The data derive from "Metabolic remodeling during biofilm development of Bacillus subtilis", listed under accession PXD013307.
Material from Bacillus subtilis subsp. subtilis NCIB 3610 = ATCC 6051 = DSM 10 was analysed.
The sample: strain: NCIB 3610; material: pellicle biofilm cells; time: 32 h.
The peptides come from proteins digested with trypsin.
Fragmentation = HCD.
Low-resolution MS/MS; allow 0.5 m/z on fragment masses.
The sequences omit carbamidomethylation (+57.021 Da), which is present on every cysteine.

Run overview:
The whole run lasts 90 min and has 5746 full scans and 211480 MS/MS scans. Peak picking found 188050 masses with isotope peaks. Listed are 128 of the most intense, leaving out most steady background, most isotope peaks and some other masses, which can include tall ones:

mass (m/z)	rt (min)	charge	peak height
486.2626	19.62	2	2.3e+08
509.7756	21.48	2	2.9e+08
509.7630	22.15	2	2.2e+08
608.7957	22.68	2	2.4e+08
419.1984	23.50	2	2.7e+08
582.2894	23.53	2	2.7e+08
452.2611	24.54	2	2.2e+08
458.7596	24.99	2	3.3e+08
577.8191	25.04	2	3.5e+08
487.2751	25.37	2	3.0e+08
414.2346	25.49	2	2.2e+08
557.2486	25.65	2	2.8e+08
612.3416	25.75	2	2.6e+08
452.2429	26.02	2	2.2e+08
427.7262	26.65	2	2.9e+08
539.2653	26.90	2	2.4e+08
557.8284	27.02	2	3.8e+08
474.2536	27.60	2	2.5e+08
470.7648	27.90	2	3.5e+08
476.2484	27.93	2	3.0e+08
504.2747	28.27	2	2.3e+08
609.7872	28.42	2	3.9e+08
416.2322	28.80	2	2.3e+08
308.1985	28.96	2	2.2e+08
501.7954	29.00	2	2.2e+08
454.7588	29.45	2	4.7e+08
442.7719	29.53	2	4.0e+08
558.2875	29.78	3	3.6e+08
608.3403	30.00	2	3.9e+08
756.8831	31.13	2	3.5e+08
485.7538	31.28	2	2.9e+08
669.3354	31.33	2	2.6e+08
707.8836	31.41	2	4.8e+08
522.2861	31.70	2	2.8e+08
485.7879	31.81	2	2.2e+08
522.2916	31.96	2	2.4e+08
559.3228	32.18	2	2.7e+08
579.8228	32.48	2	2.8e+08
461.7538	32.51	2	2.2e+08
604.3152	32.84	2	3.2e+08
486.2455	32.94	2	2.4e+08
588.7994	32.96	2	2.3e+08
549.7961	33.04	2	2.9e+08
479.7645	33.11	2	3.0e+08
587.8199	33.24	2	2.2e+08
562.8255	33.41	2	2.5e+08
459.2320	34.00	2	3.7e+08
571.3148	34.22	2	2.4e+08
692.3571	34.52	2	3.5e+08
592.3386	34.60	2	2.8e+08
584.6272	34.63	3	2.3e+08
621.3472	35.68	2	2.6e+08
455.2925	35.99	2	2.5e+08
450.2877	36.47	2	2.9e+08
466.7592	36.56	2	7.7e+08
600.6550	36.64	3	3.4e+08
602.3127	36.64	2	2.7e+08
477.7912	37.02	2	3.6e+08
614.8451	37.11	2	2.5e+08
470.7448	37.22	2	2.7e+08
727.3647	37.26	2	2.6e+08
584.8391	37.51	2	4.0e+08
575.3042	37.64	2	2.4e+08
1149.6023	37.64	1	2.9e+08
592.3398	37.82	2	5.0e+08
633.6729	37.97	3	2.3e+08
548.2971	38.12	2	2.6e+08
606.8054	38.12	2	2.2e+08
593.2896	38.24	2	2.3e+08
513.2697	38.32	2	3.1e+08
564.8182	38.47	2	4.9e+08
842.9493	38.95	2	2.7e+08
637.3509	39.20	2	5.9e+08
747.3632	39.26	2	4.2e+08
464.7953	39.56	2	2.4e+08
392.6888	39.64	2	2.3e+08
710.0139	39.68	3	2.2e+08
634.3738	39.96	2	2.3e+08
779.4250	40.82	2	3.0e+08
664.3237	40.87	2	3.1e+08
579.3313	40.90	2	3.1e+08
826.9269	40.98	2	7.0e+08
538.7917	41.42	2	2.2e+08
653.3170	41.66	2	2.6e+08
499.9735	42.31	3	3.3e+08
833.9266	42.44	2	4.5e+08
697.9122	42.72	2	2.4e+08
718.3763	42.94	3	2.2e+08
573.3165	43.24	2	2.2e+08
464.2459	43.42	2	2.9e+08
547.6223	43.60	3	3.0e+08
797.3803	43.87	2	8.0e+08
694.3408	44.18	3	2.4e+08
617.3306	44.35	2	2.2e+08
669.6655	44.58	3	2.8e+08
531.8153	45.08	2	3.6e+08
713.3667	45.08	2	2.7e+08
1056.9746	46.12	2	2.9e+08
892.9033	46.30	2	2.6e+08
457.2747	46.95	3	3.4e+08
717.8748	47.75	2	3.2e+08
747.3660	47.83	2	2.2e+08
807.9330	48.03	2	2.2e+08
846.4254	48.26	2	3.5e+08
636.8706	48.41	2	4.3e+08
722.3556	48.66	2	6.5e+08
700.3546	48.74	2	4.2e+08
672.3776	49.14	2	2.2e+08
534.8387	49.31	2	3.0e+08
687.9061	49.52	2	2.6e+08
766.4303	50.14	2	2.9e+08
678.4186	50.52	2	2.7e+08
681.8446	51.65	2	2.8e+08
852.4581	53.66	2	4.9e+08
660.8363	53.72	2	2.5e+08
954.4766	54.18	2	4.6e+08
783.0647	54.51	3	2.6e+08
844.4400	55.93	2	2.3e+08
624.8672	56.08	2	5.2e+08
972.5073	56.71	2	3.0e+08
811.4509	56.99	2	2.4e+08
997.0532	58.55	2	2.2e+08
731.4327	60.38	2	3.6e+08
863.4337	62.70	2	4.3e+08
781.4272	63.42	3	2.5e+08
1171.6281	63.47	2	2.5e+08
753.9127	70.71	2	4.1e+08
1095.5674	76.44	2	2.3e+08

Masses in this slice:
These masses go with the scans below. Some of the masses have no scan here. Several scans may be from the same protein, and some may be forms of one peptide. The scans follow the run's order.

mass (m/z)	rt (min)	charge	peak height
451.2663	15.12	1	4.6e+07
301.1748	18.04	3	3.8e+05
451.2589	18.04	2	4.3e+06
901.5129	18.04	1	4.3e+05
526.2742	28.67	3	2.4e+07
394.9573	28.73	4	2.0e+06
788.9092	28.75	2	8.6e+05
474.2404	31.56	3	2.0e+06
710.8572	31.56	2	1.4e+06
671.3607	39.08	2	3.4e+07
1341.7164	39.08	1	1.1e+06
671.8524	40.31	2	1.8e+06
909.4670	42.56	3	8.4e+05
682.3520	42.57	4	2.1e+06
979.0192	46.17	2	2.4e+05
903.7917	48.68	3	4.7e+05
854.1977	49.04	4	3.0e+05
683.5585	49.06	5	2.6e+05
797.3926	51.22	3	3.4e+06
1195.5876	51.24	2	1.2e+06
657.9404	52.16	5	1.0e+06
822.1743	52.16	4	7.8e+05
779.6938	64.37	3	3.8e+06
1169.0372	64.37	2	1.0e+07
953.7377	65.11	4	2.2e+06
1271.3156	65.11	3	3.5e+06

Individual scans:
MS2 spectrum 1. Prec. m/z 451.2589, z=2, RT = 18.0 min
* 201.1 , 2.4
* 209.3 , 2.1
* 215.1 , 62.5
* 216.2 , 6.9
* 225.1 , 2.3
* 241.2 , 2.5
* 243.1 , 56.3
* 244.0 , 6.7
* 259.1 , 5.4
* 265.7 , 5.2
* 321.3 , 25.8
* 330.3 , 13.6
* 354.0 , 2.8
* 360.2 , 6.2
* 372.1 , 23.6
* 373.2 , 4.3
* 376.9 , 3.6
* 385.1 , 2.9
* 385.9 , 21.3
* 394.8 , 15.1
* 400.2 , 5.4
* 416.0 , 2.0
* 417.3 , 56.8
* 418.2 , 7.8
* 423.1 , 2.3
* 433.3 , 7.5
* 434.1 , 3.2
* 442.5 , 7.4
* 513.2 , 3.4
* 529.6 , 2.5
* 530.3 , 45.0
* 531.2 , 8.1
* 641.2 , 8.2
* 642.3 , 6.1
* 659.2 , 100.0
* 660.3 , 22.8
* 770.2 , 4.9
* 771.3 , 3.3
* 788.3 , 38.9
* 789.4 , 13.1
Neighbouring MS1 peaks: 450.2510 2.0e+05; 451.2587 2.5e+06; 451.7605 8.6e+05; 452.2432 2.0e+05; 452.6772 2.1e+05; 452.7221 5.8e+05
Labelled peaks: 209.3: y(4)^2, 215.1: a(2), 225.1: b(2)-H2O, 243.1: b(2), 265.7: y(5)^2, 321.3: y(6)-H2O^2, 330.3: y(6)^2, 360.2: y(3), 372.1: b(3), 373.2: b(3) iso1, 385.9: y(7)-H2O^2, 394.8: y(7)^2, 400.2: y(4)-NH3, 417.3: y(4), 418.2: y(4) iso1, 513.2: y(5)-NH3, 530.3: y(5), 531.2: y(5) iso1, 659.2: y(6), 660.3: y(6) iso1, 788.3: y(7), 789.4: y(7) iso1
Leading candidate: LEELGGKR
Match confidence: confident, 99%

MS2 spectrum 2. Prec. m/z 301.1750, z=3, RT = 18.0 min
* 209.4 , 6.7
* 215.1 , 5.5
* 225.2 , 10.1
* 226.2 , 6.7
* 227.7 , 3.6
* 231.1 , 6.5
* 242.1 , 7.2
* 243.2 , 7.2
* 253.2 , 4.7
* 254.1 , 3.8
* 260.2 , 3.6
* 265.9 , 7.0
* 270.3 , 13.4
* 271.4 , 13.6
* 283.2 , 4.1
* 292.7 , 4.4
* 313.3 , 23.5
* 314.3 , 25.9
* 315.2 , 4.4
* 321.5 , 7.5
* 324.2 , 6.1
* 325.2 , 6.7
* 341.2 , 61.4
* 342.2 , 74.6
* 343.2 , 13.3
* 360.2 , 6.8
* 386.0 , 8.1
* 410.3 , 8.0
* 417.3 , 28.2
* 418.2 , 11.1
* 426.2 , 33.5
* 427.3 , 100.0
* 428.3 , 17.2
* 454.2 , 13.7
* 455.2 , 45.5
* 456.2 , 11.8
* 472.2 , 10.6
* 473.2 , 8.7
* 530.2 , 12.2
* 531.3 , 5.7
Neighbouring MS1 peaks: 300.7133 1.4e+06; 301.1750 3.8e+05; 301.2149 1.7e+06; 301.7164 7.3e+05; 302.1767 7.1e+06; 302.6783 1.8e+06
The same neutral mass as scan 1, at another charge and at about the same time. Shared peaks include scan 1's y(3), y(4), y(5) and y(5)^2.
Labelled peaks: 225.2: b(2)-H2O, 265.9: y(5)^2, 342.2: y(3)-H2O, 360.2: y(3), 417.3: y(4), 418.2: y(4) iso1, 530.2: y(5), 531.3: y(5) iso1
Leading candidate: LEELGGKR
Match confidence: probable, 90%

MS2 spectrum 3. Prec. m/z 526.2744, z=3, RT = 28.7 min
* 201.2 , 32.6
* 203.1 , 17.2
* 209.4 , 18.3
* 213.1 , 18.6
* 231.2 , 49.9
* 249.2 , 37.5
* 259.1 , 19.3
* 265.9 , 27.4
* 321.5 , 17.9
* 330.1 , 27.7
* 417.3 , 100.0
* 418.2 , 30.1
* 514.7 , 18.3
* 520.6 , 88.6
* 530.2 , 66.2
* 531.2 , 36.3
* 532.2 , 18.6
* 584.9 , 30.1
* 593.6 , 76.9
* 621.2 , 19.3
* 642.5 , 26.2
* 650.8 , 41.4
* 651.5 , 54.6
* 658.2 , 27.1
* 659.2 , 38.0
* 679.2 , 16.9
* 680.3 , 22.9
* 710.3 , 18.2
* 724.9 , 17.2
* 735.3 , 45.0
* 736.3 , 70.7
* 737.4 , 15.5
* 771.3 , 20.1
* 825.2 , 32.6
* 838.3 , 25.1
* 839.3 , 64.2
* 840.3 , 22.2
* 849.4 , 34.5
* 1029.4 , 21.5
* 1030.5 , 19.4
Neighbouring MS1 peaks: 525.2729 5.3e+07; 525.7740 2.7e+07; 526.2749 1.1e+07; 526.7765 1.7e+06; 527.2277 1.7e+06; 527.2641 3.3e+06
Compared with scan 1, this peptide measures about 675.30 Da heavier. The peaks in common include that scan's y(4), y(4)^2, y(5), y(5)^2, y(6) and y(6)^2.
Labelled peaks: 209.4: y(4)^2, 249.2: a(2), 259.1: b(2)-H2O, 265.9: y(5)^2, 330.1: y(6)^2, 417.3: y(4), 418.2: y(4) iso1, 530.2: y(5), 593.6: y(10)^2, 650.8: y(11)^2, 658.2: b(5)-H2O, 659.2: y(6), 771.3: b(6)-H2O or y(7)-NH3, 1029.4: b(8)-H2O
Leading candidate: EFDQRLEELGGKR
Match confidence: confident, 99%

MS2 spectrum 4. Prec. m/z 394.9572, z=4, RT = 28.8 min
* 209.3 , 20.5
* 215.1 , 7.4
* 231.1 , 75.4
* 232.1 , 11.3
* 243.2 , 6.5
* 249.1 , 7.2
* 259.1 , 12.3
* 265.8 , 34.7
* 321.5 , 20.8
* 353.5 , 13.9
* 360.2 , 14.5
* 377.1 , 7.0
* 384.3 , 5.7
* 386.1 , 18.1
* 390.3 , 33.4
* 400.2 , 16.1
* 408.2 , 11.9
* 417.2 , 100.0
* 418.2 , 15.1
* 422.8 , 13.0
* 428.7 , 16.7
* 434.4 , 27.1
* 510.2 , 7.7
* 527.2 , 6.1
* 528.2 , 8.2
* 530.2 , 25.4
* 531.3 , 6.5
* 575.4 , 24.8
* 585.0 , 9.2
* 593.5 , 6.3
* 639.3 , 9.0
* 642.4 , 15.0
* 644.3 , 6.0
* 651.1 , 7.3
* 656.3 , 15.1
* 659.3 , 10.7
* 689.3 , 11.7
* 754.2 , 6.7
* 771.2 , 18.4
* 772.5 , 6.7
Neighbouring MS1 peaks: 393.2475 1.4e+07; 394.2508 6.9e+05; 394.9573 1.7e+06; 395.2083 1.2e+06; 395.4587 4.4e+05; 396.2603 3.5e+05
Same neutral mass as scan 3, at another charge and at about the same time. Shared peaks include that scan's y(4), y(4)^2, y(5), y(5)^2, y(6), y(10)^2 and y(11)^2.
Labelled peaks: 209.3: y(4)^2, 249.1: a(2), 259.1: b(2)-H2O, 265.8: y(5)^2, 353.5: y(9)^3, 360.2: y(3), 390.3: prec-H2O^4, 400.2: y(4)-NH3, 417.2: y(4), 418.2: y(4) iso1, 434.4: y(11)^3, 530.2: y(5), 531.3: y(5) iso1, 593.5: y(10)^2, 651.1: y(11)^2, 659.3: y(6), 771.2: b(6)-H2O or y(7)-NH3
Leading candidate: EFDQRLEELGGKR
Match confidence: confident, 99%

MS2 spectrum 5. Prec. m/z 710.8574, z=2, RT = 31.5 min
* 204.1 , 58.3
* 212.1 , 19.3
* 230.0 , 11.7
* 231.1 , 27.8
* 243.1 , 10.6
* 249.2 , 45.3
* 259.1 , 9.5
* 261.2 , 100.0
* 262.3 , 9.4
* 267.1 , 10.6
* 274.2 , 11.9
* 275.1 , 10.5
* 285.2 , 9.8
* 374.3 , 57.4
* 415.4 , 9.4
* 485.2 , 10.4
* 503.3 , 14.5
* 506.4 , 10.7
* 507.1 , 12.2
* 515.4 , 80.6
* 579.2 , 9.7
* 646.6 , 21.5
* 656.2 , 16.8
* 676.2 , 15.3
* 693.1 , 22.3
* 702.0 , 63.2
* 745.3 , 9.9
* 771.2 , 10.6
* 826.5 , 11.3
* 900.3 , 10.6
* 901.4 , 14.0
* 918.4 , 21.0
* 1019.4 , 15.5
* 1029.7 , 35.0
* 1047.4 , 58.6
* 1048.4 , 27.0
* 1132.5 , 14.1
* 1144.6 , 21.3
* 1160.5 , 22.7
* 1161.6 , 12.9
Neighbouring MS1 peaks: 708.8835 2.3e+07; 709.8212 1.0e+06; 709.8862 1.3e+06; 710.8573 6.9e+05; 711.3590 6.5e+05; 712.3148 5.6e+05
Compared with scan 4, this peptide measures about 156.10 Da lighter. Shifted by that mass, divided by the ion's charge: scan 4's y(3) to 204.1 (y(2) here), y(4) to 261.2 (y(3) here), y(5) to 374.3 (y(4) here), y(6) to 503.3 (y(5) here), y(10)^2 to 515.4 (y(9)^2 here).
Labelled peaks: 204.1: y(2), 243.1: y(3)-H2O, 249.2: a(2), 259.1: b(2)-H2O, 261.2: y(3), 374.3: y(4), 485.2: y(5)-H2O, 503.3: y(5), 515.4: y(9)^2, 646.6: y(11)^2, 676.2: b(5), 702.0: prec-H2O^2, 745.3: y(7), 901.4: b(7)-NH3 or y(8), 918.4: b(7), 1029.7: y(9), 1047.4: b(8), 1048.4: b(8) iso1, 1132.5: a(9), 1144.6: y(10), 1160.5: b(9), 1161.6: b(9) iso1
Leading candidate: EFDQRLEELGGK
Match confidence: confident, 99%

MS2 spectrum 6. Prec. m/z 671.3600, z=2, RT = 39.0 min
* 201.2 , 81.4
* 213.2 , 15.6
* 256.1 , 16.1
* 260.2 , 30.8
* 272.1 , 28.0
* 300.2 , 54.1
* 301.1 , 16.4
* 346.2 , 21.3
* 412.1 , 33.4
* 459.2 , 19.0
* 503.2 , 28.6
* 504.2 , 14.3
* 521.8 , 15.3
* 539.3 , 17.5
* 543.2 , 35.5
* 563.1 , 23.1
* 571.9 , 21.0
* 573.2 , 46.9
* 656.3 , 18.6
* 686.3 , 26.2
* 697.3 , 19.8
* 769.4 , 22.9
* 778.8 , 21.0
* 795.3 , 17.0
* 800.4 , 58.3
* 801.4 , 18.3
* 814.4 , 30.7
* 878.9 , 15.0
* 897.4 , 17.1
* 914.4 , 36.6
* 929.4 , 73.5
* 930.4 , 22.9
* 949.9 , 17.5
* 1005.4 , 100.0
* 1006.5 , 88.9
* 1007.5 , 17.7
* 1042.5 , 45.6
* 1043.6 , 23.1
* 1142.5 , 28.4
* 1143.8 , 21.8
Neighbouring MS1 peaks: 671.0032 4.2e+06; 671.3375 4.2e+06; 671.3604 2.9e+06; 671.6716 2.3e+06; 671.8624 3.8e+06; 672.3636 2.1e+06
Labelled peaks: 201.2: b(2), 272.1: a(3), 300.2: b(3), 346.2: y(3), 459.2: y(4), 521.8: y(9)^2, 573.2: y(5), 656.3: b(6), 686.3: y(6), 769.4: b(7), 800.4: y(7), 801.4: y(7) iso1, 929.4: y(8), 930.4: y(8) iso1, 1042.5: y(9), 1043.6: y(9) iso1
Leading candidate: AEVLENLNLNGR
Match confidence: confident, 99%

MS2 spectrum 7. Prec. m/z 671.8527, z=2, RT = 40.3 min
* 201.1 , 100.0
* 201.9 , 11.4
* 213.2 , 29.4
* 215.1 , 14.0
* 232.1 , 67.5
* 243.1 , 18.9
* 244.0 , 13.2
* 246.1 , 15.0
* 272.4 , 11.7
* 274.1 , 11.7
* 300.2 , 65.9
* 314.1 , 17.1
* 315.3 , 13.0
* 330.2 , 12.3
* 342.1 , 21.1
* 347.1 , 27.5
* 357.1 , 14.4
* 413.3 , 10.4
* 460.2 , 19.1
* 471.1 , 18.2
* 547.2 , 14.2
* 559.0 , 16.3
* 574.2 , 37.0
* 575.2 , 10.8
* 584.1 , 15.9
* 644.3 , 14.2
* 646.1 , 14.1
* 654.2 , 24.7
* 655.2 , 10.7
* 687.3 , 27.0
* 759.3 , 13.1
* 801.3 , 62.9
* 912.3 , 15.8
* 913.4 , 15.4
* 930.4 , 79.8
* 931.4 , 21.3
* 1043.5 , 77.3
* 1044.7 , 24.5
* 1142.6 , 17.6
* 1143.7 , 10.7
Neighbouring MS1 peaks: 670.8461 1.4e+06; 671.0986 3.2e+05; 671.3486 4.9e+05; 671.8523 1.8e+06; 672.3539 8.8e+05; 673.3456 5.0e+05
Labelled peaks: 201.1: b(2), 215.1: y(2)-NH3, 232.1: y(2), 300.2: b(3), 330.2: y(3)-NH3, 347.1: y(3), 413.3: b(4), 460.2: y(4), 574.2: y(5), 575.2: y(5) iso1, 687.3: y(6), 801.3: y(7), 930.4: y(8), 931.4: y(8) iso1, 1043.5: y(9), 1044.7: y(9) iso1, 1142.6: y(10), 1143.7: y(10) iso1
Leading candidate: AEVLENLNLN(deam)GR
Match confidence: confident, 99%

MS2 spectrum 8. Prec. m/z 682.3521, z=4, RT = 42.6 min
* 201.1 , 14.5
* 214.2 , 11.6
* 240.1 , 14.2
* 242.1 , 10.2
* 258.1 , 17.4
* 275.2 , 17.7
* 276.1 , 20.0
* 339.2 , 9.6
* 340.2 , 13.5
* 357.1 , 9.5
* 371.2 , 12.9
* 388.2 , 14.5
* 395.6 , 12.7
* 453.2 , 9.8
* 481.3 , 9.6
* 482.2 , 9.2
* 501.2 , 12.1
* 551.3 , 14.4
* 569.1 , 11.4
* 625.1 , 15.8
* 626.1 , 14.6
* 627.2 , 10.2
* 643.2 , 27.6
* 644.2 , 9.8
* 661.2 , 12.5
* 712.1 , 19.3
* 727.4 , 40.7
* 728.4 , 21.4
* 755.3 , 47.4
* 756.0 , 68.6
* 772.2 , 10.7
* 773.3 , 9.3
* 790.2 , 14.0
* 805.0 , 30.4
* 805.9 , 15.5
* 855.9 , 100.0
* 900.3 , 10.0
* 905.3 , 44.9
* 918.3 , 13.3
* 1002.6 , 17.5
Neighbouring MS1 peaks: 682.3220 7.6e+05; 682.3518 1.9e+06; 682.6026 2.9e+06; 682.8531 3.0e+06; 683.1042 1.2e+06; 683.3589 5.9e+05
Labelled peaks: 214.2: a(2), 242.1: b(2), 258.1: y(2)-NH3, 275.2: y(2), 371.2: b(3), 388.2: y(3), 481.3: b(4)-H2O, 643.2: b(6), 644.2: b(6) iso1, 712.1: y(12)^2, 727.4: y(6), 728.4: y(6) iso1, 755.3: y(13)^2, 790.2: b(7), 805.0: y(14)^2, 855.9: y(15)^2, 900.3: b(8)-H2O, 905.3: y(16)^2, 918.3: b(8), 1002.6: y(8)
Leading candidate: QLEQSGFQVTVSSMSDFKPNQLKK
Match confidence: confident, 99%

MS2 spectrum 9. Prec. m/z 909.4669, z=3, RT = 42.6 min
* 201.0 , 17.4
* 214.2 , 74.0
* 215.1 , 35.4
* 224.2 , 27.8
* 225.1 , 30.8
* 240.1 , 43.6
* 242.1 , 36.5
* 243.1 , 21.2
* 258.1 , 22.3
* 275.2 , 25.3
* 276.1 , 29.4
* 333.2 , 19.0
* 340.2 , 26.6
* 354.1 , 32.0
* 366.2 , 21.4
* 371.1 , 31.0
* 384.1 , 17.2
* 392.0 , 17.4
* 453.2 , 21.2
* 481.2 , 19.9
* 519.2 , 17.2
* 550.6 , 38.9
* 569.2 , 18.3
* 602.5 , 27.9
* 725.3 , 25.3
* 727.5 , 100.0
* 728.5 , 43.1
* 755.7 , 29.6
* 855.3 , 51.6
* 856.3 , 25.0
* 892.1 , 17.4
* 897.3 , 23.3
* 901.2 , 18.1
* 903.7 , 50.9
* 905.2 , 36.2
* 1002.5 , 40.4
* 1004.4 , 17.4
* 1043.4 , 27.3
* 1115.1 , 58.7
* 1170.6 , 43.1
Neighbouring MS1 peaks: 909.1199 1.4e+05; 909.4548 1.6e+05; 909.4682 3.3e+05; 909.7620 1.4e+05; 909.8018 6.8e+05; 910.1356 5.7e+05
The same neutral mass as scan 8, in a different charge state and at about the same time. Recurring here: that scan's b(2), b(3), y(2), y(6), y(8), y(13)^2 and y(16)^2.
Labelled peaks: 214.2: a(2), 225.1: b(2)-NH3, 242.1: b(2), 258.1: y(2)-NH3, 275.2: y(2), 354.1: b(3)-NH3, 371.1: b(3), 481.2: b(4)-H2O, 569.2: b(5)-NH3, 727.5: y(6), 728.5: y(6) iso1, 755.7: y(13)^2, 855.3: y(15)^2 or y(7), 903.7: prec-H2O^3, 905.2: y(16)^2, 1002.5: y(8)
Leading candidate: QLEQSGFQVTVSSMSDFKPNQLKK
Match confidence: probable, 90%

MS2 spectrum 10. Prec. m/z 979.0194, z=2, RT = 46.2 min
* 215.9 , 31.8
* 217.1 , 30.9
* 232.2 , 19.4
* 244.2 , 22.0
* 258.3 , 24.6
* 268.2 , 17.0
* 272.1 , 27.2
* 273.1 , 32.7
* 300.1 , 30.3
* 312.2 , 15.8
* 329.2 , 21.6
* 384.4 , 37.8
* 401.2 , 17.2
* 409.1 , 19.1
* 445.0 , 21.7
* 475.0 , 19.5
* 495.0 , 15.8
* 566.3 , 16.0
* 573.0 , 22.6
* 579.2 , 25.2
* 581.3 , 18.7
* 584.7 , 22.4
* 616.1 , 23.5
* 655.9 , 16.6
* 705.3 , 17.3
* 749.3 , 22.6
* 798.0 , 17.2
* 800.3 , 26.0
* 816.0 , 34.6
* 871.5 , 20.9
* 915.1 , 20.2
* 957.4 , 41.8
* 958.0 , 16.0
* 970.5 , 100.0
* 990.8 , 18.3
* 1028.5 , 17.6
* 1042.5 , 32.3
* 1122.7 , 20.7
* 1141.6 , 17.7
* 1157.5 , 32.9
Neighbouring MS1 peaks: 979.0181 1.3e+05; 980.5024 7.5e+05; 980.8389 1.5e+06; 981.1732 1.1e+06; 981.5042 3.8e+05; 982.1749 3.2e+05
Relative to scan 6, the neutral mass is about 615.32 Da heavier. Recurring here: that scan's y(5), y(7) and y(9). Shifted by that mass: that scan's b(2) to 816.0 (b(7) here), b(3) to 915.1 (b(8) here).
Labelled peaks: 215.9: b(2), 232.2: y(2), 573.0: y(5), 579.2: b(10)^2, 616.1: b(5), 749.3: y(13)^2, 800.3: y(7), 816.0: b(7), 871.5: y(15)^2, 915.1: b(8), 1028.5: b(9), 1042.5: y(9), 1141.6: y(10), 1157.5: b(10)
Leading candidate: TNPFRAEVLENLNLNGR
Match confidence: confident, 99%

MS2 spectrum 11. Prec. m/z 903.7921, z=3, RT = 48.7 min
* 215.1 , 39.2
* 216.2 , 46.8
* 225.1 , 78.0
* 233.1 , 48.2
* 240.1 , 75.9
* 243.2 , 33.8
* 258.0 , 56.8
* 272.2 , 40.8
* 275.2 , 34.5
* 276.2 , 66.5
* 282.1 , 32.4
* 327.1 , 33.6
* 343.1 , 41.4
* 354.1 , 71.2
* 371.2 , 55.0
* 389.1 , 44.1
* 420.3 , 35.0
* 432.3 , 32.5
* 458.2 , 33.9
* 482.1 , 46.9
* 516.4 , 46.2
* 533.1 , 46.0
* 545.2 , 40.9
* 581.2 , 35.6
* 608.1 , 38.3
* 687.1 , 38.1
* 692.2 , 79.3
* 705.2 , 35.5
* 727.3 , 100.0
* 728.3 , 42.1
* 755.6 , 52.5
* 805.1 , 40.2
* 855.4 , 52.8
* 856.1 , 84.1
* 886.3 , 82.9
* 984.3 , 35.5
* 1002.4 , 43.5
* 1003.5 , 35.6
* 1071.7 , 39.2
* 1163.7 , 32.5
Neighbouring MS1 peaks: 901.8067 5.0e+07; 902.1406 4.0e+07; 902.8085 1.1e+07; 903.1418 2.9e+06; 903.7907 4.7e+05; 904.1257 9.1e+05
Against scan 9, this peptide measures about 17.02 Da lighter. The peaks in common include that scan's y(2), y(6), y(8) and y(13)^2. Shifted by that mass: scan 9's b(2) to 225.1, b(3) to 354.1.
Labelled peaks: 225.1: b(2), 275.2: y(2), 354.1: b(3), 482.1: b(4), 516.4: y(4), 727.3: y(6), 728.3: y(6) iso1, 755.6: y(13)^2, 805.1: y(14)^2, 855.4: y(7) or y(15)^2, 1002.4: y(8)
Leading candidate: (pyro)-QLEQSGFQVTVSSMSDFKPNQLKK
Match confidence: probable, 90%

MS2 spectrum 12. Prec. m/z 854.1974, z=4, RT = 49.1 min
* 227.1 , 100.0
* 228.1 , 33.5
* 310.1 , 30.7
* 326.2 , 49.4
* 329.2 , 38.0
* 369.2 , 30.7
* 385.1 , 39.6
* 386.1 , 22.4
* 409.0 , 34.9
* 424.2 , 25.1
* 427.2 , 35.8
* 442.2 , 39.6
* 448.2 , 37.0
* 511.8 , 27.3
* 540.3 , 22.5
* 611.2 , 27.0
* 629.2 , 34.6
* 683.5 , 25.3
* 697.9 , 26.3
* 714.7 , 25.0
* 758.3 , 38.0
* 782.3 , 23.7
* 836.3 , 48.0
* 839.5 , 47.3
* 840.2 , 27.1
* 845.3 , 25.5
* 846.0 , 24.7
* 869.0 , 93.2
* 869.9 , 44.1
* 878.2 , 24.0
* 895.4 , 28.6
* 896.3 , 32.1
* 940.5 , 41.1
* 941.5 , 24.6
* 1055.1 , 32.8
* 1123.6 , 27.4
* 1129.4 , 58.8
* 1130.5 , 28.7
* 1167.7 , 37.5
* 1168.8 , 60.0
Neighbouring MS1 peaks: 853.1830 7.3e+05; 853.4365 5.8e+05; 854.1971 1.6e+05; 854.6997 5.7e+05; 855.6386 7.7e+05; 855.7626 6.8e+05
Labelled peaks: 329.2: b(3), 369.2: y(3), 448.2: y(7)^2, 611.2: y(5)-H2O, 629.2: y(5), 714.7: y(12)^2, 758.3: y(6), 782.3: b(7), 839.5: b(16)^2, 845.3: y(23)^3, 869.0: y(15)^2, 878.2: y(24)^3 or y(7)-NH3, 895.4: y(7), 1055.1: y(19)^2, 1123.6: y(20)^2, 1129.4: y(9), 1130.5: y(9) iso1, 1168.8: b(11)
Leading candidate: KVTNLLIVVSTHGEGEPPDNALSFHEFLHGR
Match confidence: probable, 90%

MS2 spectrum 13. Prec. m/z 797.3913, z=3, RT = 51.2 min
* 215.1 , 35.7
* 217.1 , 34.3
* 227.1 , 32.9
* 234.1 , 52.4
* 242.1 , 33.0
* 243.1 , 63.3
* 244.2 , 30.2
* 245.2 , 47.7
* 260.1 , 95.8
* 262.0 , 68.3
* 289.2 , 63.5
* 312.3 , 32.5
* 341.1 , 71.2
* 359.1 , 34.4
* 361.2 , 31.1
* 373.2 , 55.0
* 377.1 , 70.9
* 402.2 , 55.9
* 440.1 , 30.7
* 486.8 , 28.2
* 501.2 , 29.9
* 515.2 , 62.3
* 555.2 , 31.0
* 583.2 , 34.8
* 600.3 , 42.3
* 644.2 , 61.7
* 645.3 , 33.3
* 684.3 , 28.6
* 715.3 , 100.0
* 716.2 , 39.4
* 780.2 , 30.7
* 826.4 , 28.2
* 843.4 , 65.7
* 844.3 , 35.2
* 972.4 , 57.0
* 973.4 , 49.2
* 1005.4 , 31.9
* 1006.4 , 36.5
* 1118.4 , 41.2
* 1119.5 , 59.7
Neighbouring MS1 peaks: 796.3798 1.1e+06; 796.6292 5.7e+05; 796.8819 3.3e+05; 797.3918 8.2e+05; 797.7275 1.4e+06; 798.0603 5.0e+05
Labelled peaks: 242.1: b(2)-H2O, 260.1: b(2), 289.2: y(2), 373.2: b(3), 402.2: y(3), 486.8: y(8)^2, 501.2: b(4), 515.2: y(4), 600.3: b(5), 644.2: y(5), 645.3: y(5) iso1, 715.3: y(6), 716.2: y(6) iso1, 826.4: y(7)-NH3, 843.4: y(7), 844.3: y(7) iso1, 972.4: y(8)
Leading candidate: MQLQVMNSPFNQEQAELLNR
Match confidence: confident, 99%

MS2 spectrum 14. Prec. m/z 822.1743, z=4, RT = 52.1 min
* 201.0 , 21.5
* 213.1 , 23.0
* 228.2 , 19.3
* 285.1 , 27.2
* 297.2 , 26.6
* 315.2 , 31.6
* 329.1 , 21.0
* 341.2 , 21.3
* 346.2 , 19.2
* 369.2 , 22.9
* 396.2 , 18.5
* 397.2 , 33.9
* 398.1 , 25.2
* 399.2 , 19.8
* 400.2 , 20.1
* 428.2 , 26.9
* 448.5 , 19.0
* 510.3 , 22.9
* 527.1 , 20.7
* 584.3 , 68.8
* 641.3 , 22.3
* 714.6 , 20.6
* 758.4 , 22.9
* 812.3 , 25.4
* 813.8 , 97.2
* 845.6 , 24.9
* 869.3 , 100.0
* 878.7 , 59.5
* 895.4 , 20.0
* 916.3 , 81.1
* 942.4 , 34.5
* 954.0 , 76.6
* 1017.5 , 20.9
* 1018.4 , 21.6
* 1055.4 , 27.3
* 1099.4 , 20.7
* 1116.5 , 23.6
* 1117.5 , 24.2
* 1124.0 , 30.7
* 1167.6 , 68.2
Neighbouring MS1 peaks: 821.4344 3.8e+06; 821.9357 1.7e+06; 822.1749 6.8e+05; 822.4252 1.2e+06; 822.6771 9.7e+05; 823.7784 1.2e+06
Against scan 12, this peptide measures about 128.09 Da lighter. The peaks in common include scan 12's y(3), y(6), y(7), y(7)^2, y(12)^2, y(15)^2, y(19)^2 and y(20)^2. Moved by the same mass: scan 12's b(3) to 201.0 (b(2) here).
Labelled peaks: 201.0: b(2), 297.2: b(3)-H2O, 315.2: b(3), 369.2: y(3), 428.2: b(4), 448.5: y(7)^2, 714.6: y(12)^2, 758.4: y(6), 812.3: y(22)^3, 869.3: y(15)^2, 895.4: y(7), 1017.5: y(18)-H2O^2, 1055.4: y(19)^2, 1124.0: y(20)^2
Leading candidate: VTNLLIVVSTHGEGEPPDNALSFHEFLHGR
Match confidence: probable, 90%

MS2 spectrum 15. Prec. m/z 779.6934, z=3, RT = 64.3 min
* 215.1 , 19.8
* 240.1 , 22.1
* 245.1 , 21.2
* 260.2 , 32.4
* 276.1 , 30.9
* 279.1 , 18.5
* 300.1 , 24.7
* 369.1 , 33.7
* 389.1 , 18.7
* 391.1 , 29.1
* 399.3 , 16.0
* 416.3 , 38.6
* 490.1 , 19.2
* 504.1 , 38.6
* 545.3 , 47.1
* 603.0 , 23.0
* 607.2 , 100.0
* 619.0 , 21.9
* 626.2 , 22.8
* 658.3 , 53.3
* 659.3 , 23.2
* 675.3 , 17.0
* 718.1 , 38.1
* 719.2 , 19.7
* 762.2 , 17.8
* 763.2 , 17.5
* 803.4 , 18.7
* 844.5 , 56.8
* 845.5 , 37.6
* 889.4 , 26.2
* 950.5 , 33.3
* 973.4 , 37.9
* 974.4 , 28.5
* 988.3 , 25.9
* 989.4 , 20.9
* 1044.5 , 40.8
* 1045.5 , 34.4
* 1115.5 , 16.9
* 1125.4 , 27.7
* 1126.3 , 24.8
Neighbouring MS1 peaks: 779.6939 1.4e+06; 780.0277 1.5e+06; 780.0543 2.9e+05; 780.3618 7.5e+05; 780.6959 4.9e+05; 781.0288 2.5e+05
Labelled peaks: 215.1: b(2), 260.2: y(2), 399.3: y(4)-NH3, 416.3: y(4), 490.1: b(4), 545.3: y(5), 603.0: b(5) or b(10)-H2O^2, 607.2: y(11)^2, 658.3: y(6), 659.3: y(6) iso1, 718.1: b(6), 719.2: b(6) iso1, 844.5: y(7), 845.5: y(7) iso1, 973.4: y(8), 974.4: y(8) iso1, 1044.5: y(9), 1045.5: y(9) iso1, 1115.5: y(10), 1125.4: b(9), 1126.3: b(9) iso1
Leading candidate: VDCDLDYDEPAAEWLEGVLK
Match confidence: confident, 99%

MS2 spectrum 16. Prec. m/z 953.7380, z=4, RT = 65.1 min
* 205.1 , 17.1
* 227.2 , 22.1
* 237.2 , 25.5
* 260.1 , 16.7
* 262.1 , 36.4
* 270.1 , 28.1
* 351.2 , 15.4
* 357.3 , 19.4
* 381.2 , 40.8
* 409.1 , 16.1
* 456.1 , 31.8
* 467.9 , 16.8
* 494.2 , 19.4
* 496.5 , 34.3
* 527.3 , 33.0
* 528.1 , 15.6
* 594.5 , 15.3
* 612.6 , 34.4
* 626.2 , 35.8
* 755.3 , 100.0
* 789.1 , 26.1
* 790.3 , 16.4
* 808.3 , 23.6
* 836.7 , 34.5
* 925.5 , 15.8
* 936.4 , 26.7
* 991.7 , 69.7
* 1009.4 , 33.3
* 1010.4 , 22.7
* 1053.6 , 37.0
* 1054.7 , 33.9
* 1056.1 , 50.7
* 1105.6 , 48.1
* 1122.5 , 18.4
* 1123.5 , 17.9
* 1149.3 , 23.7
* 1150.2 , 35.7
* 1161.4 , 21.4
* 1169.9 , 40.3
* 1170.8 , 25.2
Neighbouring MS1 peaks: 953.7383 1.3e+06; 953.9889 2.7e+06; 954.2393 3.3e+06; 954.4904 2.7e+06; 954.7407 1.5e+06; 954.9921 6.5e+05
Labelled peaks: 237.2: b(2), 260.1: y(2), 527.3: y(9)^2, 612.6: b(12)^2, 808.3: b(7), 836.7: y(14)^2, 936.4: b(18)^2, 1009.4: b(10), 1010.4: b(10) iso1, 1053.6: y(9), 1122.5: b(11), 1149.3: y(21)^2
Leading candidate: HVELSLEGSGLTYEPGDSLGVYPENDPELVELLLK
Match confidence: probable, 90%

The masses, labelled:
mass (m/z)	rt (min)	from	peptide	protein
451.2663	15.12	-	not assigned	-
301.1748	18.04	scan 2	LEELGGKR	cysJ
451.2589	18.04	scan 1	LEELGGKR	cysJ
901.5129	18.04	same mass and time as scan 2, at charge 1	LEELGGKR	cysJ
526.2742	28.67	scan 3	EFDQRLEELGGKR	cysJ
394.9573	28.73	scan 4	EFDQRLEELGGKR	cysJ
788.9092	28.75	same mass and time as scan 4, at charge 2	EFDQRLEELGGKR	cysJ
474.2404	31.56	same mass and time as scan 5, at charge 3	EFDQRLEELGGK	cysJ
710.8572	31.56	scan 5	EFDQRLEELGGK	cysJ
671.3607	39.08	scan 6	AEVLENLNLNGR	cysJ
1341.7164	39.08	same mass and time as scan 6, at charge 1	AEVLENLNLNGR	cysJ
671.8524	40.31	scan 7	AEVLENLNLN(deam)GR	cysJ
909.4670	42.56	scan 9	QLEQSGFQVTVSSMSDFKPNQLKK	cysJ
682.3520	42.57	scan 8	QLEQSGFQVTVSSMSDFKPNQLKK	cysJ
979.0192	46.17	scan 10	TNPFRAEVLENLNLNGR	cysJ
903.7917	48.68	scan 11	(pyro)-QLEQSGFQVTVSSMSDFKPNQLKK	cysJ
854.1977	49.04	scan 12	KVTNLLIVVSTHGEGEPPDNALSFHEFLHGR	cysJ
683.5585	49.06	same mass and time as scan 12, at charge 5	KVTNLLIVVSTHGEGEPPDNALSFHEFLHGR	cysJ
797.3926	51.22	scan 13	MQLQVMNSPFNQEQAELLNR	cysJ
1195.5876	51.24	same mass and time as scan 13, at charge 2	MQLQVMNSPFNQEQAELLNR	cysJ
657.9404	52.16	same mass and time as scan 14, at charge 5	VTNLLIVVSTHGEGEPPDNALSFHEFLHGR	cysJ
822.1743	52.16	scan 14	VTNLLIVVSTHGEGEPPDNALSFHEFLHGR	cysJ
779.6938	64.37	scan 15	VDCDLDYDEPAAEWLEGVLK	cysJ
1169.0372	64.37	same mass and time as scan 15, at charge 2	VDCDLDYDEPAAEWLEGVLK	cysJ
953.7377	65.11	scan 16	HVELSLEGSGLTYEPGDSLGVYPENDPELVELLLK	cysJ
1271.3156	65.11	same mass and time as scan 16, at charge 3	HVELSLEGSGLTYEPGDSLGVYPENDPELVELLLK	cysJ

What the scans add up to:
- Scans 1, 2, 3, 4, 5, 6, 7, 8, 9, 10, 11, 12, 13, 14, 15 and 16: 11 peptides of Sulfite reductase [NADPH] flavoprotein alpha-component (cysJ, O32214). These scans cover residues 1-20, 89-142, 171-183, 188-207, 235-251 and 259-293 of its 605 residues.